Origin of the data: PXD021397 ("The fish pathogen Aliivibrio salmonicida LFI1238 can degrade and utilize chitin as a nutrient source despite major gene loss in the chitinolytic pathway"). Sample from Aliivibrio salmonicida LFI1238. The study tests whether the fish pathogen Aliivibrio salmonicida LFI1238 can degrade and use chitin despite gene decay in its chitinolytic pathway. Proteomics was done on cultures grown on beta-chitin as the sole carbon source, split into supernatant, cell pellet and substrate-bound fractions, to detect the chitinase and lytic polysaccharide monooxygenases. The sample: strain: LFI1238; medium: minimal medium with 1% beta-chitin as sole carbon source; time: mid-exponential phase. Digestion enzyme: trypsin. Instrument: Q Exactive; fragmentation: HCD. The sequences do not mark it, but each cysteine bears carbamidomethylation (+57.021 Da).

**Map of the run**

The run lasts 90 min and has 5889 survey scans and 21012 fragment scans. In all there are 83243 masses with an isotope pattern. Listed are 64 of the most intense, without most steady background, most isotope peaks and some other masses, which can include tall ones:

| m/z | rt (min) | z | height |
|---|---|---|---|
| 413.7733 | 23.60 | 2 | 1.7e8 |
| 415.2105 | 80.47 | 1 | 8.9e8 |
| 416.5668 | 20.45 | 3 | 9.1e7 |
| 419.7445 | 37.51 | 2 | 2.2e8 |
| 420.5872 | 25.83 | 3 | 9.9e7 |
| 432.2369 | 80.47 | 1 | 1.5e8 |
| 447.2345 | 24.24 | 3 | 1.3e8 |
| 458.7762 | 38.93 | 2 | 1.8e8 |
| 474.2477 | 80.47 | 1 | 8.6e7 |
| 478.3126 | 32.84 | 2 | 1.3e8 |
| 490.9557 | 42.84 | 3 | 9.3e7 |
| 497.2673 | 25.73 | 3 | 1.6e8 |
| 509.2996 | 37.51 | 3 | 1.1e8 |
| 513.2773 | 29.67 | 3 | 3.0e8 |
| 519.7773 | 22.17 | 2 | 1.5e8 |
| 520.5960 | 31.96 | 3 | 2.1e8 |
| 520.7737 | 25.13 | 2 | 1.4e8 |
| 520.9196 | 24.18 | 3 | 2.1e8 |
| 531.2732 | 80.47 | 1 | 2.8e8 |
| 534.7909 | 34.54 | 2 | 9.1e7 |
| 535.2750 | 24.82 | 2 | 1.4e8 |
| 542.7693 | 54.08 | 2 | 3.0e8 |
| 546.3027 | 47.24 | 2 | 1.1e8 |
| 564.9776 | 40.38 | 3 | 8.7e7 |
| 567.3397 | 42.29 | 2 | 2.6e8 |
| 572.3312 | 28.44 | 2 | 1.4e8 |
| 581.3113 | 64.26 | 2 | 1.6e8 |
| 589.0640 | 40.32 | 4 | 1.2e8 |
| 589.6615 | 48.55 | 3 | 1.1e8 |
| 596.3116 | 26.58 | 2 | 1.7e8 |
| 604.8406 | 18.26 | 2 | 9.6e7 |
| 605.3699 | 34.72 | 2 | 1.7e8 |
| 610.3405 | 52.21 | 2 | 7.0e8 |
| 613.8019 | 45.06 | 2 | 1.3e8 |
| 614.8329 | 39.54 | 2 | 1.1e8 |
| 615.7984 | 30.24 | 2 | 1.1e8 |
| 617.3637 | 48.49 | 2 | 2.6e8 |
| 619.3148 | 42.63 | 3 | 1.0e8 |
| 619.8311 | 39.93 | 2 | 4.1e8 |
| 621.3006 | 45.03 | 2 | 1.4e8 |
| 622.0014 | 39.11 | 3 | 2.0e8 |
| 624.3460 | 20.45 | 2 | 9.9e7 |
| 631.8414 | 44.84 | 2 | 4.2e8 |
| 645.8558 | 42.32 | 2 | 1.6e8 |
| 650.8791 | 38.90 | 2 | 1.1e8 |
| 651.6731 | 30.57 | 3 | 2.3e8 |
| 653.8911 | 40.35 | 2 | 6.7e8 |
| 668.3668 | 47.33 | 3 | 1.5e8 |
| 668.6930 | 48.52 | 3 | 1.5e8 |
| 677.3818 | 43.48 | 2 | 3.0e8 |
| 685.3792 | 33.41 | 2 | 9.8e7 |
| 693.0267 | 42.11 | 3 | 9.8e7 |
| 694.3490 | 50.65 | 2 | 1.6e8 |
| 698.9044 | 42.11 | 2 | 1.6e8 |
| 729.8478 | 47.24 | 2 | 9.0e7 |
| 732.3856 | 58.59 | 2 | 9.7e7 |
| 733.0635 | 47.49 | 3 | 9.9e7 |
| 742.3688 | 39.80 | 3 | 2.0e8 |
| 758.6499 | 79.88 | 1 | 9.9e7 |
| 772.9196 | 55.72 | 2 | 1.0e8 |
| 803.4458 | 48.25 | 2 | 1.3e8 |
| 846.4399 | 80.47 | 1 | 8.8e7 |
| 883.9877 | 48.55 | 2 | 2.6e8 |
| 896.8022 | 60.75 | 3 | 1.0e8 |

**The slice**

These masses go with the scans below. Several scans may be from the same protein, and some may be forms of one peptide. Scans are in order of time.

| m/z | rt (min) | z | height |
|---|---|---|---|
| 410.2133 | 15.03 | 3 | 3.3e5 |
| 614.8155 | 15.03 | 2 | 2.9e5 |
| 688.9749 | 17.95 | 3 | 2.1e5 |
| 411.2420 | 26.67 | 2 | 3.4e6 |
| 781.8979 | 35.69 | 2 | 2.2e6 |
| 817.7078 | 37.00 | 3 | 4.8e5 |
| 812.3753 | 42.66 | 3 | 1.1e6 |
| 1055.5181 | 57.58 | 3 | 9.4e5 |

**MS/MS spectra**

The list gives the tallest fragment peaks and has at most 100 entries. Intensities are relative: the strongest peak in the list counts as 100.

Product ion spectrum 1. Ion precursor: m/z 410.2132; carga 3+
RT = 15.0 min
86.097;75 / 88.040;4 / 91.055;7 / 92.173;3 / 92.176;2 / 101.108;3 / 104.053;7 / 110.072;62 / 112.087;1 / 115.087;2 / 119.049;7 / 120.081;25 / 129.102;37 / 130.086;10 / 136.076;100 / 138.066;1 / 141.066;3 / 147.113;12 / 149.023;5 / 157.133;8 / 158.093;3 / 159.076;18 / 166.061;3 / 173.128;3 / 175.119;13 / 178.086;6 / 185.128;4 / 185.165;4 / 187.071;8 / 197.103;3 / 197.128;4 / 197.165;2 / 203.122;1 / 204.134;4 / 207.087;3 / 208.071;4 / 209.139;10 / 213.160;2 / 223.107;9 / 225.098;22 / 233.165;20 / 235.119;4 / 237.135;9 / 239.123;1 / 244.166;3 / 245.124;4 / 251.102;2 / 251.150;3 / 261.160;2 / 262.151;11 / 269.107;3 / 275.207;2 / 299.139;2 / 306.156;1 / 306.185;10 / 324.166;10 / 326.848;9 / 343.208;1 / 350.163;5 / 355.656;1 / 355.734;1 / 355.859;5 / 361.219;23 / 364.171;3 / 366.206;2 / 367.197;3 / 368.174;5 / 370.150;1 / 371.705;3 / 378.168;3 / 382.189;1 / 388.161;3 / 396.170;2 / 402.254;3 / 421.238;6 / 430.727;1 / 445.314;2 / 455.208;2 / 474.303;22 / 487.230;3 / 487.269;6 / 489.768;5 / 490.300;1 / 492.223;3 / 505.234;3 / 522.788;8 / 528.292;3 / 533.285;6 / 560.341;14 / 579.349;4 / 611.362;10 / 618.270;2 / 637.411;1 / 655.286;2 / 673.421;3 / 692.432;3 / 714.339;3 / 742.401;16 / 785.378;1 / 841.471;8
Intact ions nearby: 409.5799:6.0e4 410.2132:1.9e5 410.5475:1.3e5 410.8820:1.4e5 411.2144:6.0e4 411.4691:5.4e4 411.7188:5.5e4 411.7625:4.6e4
Labelled peaks: [(86.097, "imm(L/I)"), (104.053, "imm(M)"), (110.072, "imm(H)"), (112.087, "imm(R-NH3)"), (136.076, "imm(Y)"), (158.093, "y_1-NH3"), (175.119, "y_1"), (185.165, "internal-LV-CO"), (197.103, "internal-SH-CO"), (207.087, "internal-SH-H2O"), (209.139, "internal-HV-CO"), (213.160, "internal-LV"), (223.107, "a_2"), (225.098, "internal-SH"), (237.135, "internal-HV"), (245.124, "y_2-NH3"), (251.102, "b_2"), (251.150, "internal-HL"), (262.151, "y_2"), (269.107, "internal-MH"), (306.156, "internal-SHV-H2O"), (306.185, "y_5(2+)"), (324.166, "internal-SHV"), (326.848, "y_8(3+)"), (343.208, "y_3-H2O"), (355.859, "y_9(3+)"), (361.219, "y_3"), (368.174, "internal-HVM"), (370.150, "b_3-H2O"), (371.705, "y_6(2+)"), (378.168, "b_6(2+)"), (382.189, "internal-MHL"), (388.161, "b_3"), (421.238, "y_7(2+)"), (455.208, "internal-SHVM"), (474.303, "y_4"), (487.230, "b_4"), (489.768, "y_8(2+)"), (505.234, "internal-HVMH"), (533.285, "y_9(2+)"), (611.362, "y_5"), (618.270, "b_5"), (742.401, "y_6"), (841.471, "y_7")]
Sequence: YSHVMHLVSR [99%]

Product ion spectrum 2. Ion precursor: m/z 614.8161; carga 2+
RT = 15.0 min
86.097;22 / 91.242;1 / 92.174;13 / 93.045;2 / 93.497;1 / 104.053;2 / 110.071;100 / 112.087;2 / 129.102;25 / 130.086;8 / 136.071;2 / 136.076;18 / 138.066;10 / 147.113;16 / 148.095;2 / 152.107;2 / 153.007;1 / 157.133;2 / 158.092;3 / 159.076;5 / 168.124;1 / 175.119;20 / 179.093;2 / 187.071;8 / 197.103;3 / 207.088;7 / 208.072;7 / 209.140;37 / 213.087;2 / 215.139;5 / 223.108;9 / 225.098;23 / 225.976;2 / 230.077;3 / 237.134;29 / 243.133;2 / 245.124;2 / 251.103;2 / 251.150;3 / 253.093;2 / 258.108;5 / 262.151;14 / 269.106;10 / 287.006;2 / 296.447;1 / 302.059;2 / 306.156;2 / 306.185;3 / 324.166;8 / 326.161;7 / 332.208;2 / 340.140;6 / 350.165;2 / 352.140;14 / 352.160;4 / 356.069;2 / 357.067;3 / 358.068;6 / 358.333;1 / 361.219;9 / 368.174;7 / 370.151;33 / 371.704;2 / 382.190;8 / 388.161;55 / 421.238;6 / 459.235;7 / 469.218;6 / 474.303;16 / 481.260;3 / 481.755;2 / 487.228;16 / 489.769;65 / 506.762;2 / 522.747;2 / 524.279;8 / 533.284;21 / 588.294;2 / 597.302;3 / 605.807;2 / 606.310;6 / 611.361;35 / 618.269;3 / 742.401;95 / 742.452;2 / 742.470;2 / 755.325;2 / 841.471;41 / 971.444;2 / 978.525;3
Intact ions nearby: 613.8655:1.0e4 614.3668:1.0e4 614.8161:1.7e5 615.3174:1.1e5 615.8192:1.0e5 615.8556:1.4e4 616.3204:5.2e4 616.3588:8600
The same neutral mass as scan 1, in a different charge state and at about the same time. Shared peaks include that scan's y_5, y_5(2+), y_6, y_6(2+), y_7, y_7(2+), y_8(2+) and y_9(2+).
Labelled peaks: [(86.097, "imm(L/I)"), (104.053, "imm(M)"), (110.071, "imm(H)"), (112.087, "imm(R-NH3)"), (136.076, "imm(Y)"), (158.092, "y_1-NH3"), (175.119, "y_1"), (197.103, "internal-SH-CO"), (207.088, "internal-SH-H2O"), (209.140, "internal-HV-CO"), (223.108, "a_2"), (225.098, "internal-SH"), (237.134, "internal-HV"), (245.124, "y_2-NH3"), (251.103, "b_2"), (251.150, "internal-HL"), (262.151, "y_2"), (269.106, "internal-MH"), (306.156, "internal-SHV-H2O"), (306.185, "y_5(2+)"), (324.166, "internal-SHV"), (361.219, "y_3"), (368.174, "internal-HVM"), (370.151, "b_3-H2O"), (371.704, "y_6(2+)"), (382.190, "internal-MHL"), (388.161, "b_3"), (421.238, "y_7(2+)"), (459.235, "a_4"), (469.218, "b_4-H2O"), (474.303, "y_4"), (481.260, "y_8-NH3(2+)"), (487.228, "b_4"), (489.769, "y_8(2+)"), (524.279, "y_9-H2O(2+)"), (533.284, "y_9(2+)"), (605.807, "precursor-H2O(2+)"), (611.361, "y_5"), (618.269, "b_5"), (742.401, "y_6"), (755.325, "b_6"), (841.471, "y_7"), (978.525, "y_8")]
Sequence: YSHVMHLVSR [99%]

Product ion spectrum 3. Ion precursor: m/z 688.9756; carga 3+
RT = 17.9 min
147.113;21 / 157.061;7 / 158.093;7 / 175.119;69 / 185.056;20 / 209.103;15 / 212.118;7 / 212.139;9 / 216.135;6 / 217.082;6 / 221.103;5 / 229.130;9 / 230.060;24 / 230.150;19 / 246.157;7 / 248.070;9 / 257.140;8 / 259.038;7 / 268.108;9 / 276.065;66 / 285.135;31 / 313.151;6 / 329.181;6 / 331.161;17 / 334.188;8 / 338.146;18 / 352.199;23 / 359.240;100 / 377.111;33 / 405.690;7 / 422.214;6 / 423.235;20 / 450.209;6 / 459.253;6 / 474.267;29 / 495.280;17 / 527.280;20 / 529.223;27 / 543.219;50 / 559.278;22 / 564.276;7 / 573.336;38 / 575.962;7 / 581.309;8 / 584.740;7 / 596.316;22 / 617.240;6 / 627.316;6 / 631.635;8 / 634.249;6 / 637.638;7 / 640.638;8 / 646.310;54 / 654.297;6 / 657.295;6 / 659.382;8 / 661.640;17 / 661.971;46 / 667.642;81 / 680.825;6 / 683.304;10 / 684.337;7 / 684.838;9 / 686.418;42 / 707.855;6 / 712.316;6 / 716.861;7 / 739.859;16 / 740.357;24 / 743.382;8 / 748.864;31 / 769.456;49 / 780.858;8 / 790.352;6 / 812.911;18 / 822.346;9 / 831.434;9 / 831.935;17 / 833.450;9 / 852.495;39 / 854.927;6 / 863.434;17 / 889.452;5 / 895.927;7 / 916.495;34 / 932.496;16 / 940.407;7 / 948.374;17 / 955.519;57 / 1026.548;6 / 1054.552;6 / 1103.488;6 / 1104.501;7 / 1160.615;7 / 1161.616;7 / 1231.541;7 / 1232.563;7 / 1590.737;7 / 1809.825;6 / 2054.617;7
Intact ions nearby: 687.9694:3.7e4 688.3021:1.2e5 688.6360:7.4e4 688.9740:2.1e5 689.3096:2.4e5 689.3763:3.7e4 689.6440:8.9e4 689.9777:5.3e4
Labelled peaks: [(158.093, "y_1-NH3"), (175.119, "y_1"), (229.130, "y_2-NH3"), (246.157, "y_2"), (248.070, "a_2"), (276.065, "b_2"), (338.146, "internal-AEH"), (359.240, "y_3"), (377.111, "b_3"), (474.267, "y_4"), (527.280, "y_9-CH4SO(2+)"), (543.219, "b_9(2+)"), (559.278, "y_9(2+)"), (573.336, "y_5"), (634.249, "b_5"), (667.642, "precursor-CH4SO(3+)"), (683.304, "precursor-NH3(3+)"), (686.418, "y_6"), (748.864, "y_13-CH4SO(2+)"), (769.456, "y_7-CH4SO"), (780.858, "y_13(2+)"), (833.450, "y_7"), (916.495, "y_8-CH4SO"), (948.374, "b_8")]
Sequence: CDTKENAEHM[Oxidation]M[Oxidation]LVDLAR [99%]

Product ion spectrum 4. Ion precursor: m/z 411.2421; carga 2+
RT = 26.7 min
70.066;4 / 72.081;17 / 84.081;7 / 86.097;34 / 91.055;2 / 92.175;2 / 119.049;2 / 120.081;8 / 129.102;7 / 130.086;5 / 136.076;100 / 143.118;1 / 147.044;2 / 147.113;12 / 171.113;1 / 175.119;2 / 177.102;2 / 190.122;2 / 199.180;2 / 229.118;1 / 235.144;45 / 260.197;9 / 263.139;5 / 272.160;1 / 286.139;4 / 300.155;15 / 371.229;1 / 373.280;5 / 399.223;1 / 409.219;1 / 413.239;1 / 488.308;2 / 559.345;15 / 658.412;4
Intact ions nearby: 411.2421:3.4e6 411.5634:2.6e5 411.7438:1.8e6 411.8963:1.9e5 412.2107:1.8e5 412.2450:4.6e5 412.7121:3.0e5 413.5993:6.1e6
Labelled peaks: [(72.081, "imm(V)"), (84.081, "imm(K-NH3)"), (86.097, "imm(L/I)"), (129.102, "y_1-H2O"), (130.086, "y_1-NH3"), (136.076, "imm(Y)"), (143.118, "internal-VA-CO"), (147.113, "y_1"), (171.113, "internal-VA"), (229.118, "internal-DL"), (235.144, "a_2"), (260.197, "y_2"), (263.139, "b_2"), (286.139, "internal-VAD"), (300.155, "internal-ADL"), (373.280, "y_3"), (399.223, "internal-VADL"), (413.239, "internal-ADLL"), (488.308, "y_4"), (559.345, "y_5"), (658.412, "y_6")]
Sequence: YVADLLK [99%]

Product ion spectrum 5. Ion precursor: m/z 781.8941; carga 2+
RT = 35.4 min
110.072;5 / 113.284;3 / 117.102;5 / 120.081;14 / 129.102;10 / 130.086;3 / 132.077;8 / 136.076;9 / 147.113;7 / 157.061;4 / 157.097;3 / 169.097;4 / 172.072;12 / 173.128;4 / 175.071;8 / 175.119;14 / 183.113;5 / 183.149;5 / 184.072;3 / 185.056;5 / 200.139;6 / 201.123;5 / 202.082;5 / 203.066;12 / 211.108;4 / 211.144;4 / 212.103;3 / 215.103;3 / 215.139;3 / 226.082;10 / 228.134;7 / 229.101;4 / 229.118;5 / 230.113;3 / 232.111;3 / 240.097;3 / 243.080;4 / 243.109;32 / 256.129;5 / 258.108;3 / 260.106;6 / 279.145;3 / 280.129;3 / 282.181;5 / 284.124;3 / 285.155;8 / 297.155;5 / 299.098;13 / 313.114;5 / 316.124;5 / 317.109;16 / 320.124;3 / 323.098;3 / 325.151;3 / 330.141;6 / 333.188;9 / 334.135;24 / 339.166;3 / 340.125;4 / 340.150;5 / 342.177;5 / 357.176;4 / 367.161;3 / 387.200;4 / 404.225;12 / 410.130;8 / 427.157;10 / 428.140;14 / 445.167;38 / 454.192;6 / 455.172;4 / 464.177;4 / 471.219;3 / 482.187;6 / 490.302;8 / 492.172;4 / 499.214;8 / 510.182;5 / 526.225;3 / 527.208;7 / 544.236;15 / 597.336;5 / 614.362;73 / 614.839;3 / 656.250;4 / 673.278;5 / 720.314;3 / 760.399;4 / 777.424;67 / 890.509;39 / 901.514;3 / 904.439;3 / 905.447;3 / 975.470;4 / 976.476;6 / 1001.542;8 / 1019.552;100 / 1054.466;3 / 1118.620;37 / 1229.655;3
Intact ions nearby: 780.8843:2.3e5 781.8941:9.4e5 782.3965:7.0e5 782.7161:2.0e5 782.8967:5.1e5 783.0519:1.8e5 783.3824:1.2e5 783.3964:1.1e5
Labelled peaks: [(136.076, "imm(Y)"), (175.071, "a_2"), (175.119, "y_1"), (183.149, "internal-PI-CO"), (184.072, "internal-SN-H2O"), (185.056, "b_2-H2O"), (200.139, "internal-QV-CO"), (201.123, "internal-VE-CO"), (202.082, "internal-SN"), (203.066, "b_2"), (211.108, "internal-VE-H2O"), (211.144, "internal-PI"), (212.103, "internal-AGT-H2O"), (228.134, "internal-QV"), (229.118, "internal-VE"), (230.113, "internal-AGT"), (243.109, "internal-NQ"), (282.181, "internal-PIA"), (299.098, "b_3-H2O"), (317.109, "b_3"), (330.141, "internal-SNQ"), (333.188, "y_3"), (339.166, "internal-QVE-H2O"), (342.177, "internal-NQV"), (357.176, "internal-QVE"), (387.200, "y_4-NH3"), (404.225, "y_4"), (427.157, "b_4-H2O"), (428.140, "b_4-NH3"), (445.167, "b_4"), (471.219, "internal-NQVE"), (526.225, "b_5-H2O"), (527.208, "b_5-NH3"), (544.236, "b_5"), (597.336, "y_6-NH3"), (614.362, "y_6"), (614.839, "y_11-H2O(2+)"), (656.250, "b_6-NH3"), (673.278, "b_6"), (760.399, "y_7-NH3"), (777.424, "y_7"), (890.509, "y_8"), (1001.542, "y_9-H2O"), (1019.552, "y_9"), (1118.620, "y_10"), (1229.655, "y_11-NH3")]
Sequence: DSNQVEIYPIAGTR [99%]

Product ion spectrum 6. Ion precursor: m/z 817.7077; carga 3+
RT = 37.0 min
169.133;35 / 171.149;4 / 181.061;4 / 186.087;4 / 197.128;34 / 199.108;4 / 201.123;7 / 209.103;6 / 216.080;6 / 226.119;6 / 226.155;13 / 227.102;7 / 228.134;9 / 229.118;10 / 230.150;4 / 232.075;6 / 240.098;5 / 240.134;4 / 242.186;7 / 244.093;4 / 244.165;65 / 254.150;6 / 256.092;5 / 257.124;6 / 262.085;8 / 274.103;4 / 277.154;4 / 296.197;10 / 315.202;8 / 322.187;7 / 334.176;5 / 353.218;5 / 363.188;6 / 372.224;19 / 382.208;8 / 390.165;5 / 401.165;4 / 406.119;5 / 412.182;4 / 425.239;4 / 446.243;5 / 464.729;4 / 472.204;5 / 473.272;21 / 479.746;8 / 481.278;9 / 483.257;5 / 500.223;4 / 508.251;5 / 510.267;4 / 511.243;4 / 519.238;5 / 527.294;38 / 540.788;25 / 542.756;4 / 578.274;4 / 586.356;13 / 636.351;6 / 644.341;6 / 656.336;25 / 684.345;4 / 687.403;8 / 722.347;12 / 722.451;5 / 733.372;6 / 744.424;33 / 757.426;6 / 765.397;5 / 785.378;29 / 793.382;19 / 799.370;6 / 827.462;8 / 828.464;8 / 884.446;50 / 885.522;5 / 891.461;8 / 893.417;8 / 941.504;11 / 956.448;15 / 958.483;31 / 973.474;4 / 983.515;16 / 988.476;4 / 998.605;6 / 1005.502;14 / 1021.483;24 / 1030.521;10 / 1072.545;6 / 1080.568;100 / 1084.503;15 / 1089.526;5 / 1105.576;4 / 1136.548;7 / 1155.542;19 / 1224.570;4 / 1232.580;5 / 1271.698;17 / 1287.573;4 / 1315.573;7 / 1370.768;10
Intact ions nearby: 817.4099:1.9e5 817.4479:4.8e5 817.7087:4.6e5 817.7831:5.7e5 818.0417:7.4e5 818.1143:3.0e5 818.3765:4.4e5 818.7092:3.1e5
Labelled peaks: [(226.119, "internal-GAP"), (226.155, "y_2-H2O"), (228.134, "y_5-H2O(2+)"), (244.165, "y_2"), (315.202, "y_3"), (322.187, "internal-ALH"), (372.224, "y_4"), (401.165, "b_4"), (406.119, "internal-CMN"), (472.204, "b_5"), (473.272, "y_5"), (500.223, "internal-HAYQ"), (542.756, "b_10(2+)"), (578.274, "b_11(2+)"), (586.356, "y_6"), (687.403, "y_7"), (722.347, "b_7"), (744.424, "y_8"), (793.382, "b_8"), (827.462, "y_9-CH4SO"), (828.464, "y_9-CH4SO isotope"), (891.461, "y_9"), (941.504, "y_10-CH4SO"), (956.448, "b_9"), (988.476, "y_10-NH3"), (1005.502, "y_10"), (1072.545, "y_11-CH4SO"), (1084.503, "b_10"), (1136.548, "y_11"), (1155.542, "b_11"), (1232.580, "y_12-CH4SO"), (1287.573, "a_12"), (1315.573, "b_12")]
Sequence: GDLDALHAYQACMNM[Oxidation]GTLTGAPK [99%]
Likely also present: IKPVGQVYLASDVPVVEEPTGPR, charge 3, m/z 817.45; its peaks: b_2 242.186, y_5 527.294, y_6 656.336, b_7 722.451, y_7 785.378, y_8 884.446, b_8 885.522, y_9 983.515, b_9 998.605, y_10 1080.568, b_12 1271.698, b_13 1370.768

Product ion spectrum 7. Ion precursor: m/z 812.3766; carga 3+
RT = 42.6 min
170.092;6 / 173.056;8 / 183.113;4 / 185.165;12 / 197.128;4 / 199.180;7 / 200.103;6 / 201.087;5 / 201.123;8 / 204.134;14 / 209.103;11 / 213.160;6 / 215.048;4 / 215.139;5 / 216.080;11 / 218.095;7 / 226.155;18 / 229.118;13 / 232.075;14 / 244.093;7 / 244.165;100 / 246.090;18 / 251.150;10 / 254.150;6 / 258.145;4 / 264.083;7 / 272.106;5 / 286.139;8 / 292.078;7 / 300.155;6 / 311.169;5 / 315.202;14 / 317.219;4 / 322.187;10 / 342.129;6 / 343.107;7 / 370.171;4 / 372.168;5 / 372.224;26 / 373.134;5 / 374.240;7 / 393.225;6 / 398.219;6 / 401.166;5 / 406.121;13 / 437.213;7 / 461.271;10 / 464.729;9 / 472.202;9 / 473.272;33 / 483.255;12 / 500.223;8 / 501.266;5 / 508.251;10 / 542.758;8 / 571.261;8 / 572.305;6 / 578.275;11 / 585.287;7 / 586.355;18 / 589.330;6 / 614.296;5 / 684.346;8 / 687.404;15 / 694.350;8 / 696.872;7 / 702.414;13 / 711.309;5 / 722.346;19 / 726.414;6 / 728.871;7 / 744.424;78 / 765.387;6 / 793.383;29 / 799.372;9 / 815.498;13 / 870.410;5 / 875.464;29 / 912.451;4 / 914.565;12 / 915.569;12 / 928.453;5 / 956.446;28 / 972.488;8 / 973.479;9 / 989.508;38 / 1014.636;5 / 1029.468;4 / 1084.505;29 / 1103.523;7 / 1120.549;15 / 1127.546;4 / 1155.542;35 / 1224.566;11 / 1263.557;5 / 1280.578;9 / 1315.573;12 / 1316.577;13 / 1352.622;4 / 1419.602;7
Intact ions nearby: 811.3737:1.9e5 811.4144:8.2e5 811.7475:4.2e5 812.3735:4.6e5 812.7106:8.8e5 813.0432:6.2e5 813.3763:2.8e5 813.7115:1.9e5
Relative to scan 6, this peptide measures about 15.99 Da lighter. The peaks in common include scan 6's b_12, y_2, y_3, y_4, y_5, y_6, y_7 and y_8. Moved by the same mass: that scan's y_9 to 875.464, y_10 to 989.508, y_11 to 1120.549.
Labelled peaks: [(173.056, "b_2"), (197.128, "internal-TL-H2O"), (200.103, "internal-QA"), (201.123, "internal-DL-CO"), (209.103, "internal-HA"), (215.139, "internal-TL"), (218.095, "internal-MN-CO"), (226.155, "y_2-H2O"), (229.118, "internal-DL"), (232.075, "internal-AC"), (244.165, "y_2"), (246.090, "internal-MN"), (251.150, "internal-LH"), (258.145, "a_3"), (264.083, "internal-CM-CO"), (286.139, "b_3"), (292.078, "internal-CM"), (300.155, "internal-LDA"), (315.202, "y_3"), (322.187, "internal-ALH"), (372.168, "internal-HAY"), (372.224, "y_4"), (393.225, "internal-ALHA"), (401.166, "b_4"), (406.121, "internal-CMN"), (437.213, "internal-DALH"), (472.202, "b_5"), (473.272, "y_5"), (500.223, "internal-HAYQ"), (542.758, "b_10(2+)"), (578.275, "b_11(2+)"), (585.287, "b_6"), (586.355, "y_6"), (687.404, "y_7"), (694.350, "a_7"), (722.346, "b_7"), (726.414, "y_8-H2O"), (744.424, "y_8"), (765.387, "a_8"), (793.383, "b_8"), (875.464, "y_9"), (928.453, "a_9"), (956.446, "b_9"), (972.488, "y_10-NH3"), (989.508, "y_10"), (1084.505, "b_10"), (1103.523, "y_11-NH3"), (1120.549, "y_11"), (1127.546, "a_11"), (1155.542, "b_11"), (1263.557, "y_12-NH3"), (1280.578, "y_12"), (1315.573, "b_12"), (1316.577, "b_12 isotope")]
Sequence: GDLDALHAYQACMNMGTLTGAPK [99%]

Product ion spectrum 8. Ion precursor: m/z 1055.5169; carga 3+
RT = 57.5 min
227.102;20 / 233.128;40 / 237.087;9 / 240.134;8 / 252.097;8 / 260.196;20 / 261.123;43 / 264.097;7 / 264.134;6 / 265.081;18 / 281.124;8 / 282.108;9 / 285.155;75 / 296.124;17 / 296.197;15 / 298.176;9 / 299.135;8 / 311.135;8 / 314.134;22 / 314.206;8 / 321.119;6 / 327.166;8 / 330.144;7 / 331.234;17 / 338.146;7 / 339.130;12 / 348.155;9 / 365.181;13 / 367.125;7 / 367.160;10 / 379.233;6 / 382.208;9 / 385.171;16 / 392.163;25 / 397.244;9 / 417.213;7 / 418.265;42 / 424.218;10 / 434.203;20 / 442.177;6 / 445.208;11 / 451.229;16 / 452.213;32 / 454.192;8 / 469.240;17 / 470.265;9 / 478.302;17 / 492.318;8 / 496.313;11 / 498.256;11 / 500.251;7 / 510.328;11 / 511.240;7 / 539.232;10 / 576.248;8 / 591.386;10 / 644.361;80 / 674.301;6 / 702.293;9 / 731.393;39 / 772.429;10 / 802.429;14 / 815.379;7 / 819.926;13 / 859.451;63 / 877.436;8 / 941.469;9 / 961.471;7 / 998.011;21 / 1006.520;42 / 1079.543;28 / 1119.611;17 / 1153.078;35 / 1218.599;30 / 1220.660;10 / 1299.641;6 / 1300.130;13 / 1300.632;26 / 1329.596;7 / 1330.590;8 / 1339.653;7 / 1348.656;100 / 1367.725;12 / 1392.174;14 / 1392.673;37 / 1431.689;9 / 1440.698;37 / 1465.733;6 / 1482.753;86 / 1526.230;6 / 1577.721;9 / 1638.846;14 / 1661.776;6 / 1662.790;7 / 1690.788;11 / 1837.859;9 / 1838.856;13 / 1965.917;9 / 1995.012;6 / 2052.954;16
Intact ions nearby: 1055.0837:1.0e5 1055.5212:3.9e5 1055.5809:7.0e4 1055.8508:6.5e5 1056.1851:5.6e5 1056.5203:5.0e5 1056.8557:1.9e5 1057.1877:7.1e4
Labelled peaks: [(227.102, "internal-PE"), (233.128, "internal-PY-CO"), (260.196, "y_2"), (261.123, "internal-PY"), (281.124, "internal-NPS-H2O"), (285.155, "b_3"), (296.124, "internal-SPE-H2O"), (299.135, "internal-NPS"), (314.134, "internal-SPE"), (314.206, "y_3-NH3"), (330.144, "internal-SPY-H2O"), (331.234, "y_3"), (348.155, "internal-SPY"), (365.181, "b_4-NH3"), (382.208, "b_4"), (385.171, "internal-ASPE"), (392.163, "internal-PYM"), (418.265, "y_4"), (442.177, "internal-YMF"), (445.208, "internal-PSPY"), (451.229, "b_5-H2O"), (452.213, "b_5-NH3"), (469.240, "b_5"), (498.256, "internal-PESAL"), (539.232, "internal-PYMF"), (576.248, "internal-PSPYM"), (644.361, "y_6"), (702.293, "internal-PYMFY"), (731.393, "y_7"), (802.429, "y_8"), (815.379, "internal-PYMFYL"), (819.926, "y_15(2+)"), (859.451, "y_9"), (877.436, "y_16(2+)"), (941.469, "y_17(2+)"), (998.011, "y_18(2+)"), (1006.520, "y_10"), (1079.543, "y_19(2+)"), (1119.611, "y_11"), (1153.078, "y_20(2+)"), (1218.599, "y_21(2+)"), (1220.660, "y_12"), (1300.130, "y_22(2+)"), (1300.632, "y_22(2+) isotope"), (1339.653, "y_23-H2O(2+)"), (1348.656, "y_23(2+)"), (1367.725, "y_13"), (1392.174, "y_24(2+)"), (1392.673, "y_24(2+) isotope"), (1431.689, "y_25-H2O(2+)"), (1440.698, "y_25(2+)"), (1482.753, "y_14"), (1526.230, "y_27(2+)"), (1638.846, "y_15"), (1995.012, "y_18")]
Sequence: IGNPSPYMFYLQDRDFTLFGASPESALK [99%]

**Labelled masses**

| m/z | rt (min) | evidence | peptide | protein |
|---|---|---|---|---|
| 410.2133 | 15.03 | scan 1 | YSHVMHLVSR | trpE |
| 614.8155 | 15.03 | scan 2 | YSHVMHLVSR | trpE |
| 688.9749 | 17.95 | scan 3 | CDTKENAEHM[Oxidation]M[Oxidation]LVDLAR | trpE |
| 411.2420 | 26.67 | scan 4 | YVADLLK | trpE |
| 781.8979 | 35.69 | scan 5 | DSNQVEIYPIAGTR | trpE |
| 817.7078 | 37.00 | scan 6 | GDLDALHAYQACMNM[Oxidation]GTLTGAPK | trpE |
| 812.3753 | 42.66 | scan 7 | GDLDALHAYQACMNMGTLTGAPK | trpE |
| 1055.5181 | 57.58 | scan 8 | IGNPSPYMFYLQDRDFTLFGASPESALK | trpE |

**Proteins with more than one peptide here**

- Scans 1, 2, 3, 4, 5, 6, 7 and 8: 6 peptides of Anthranilate synthase component 1 (trpE, B6EJA7). These scans cover residues 307-334, 338-351, 375-391, 404-410, 414-423 and 430-452 of its 545 residues.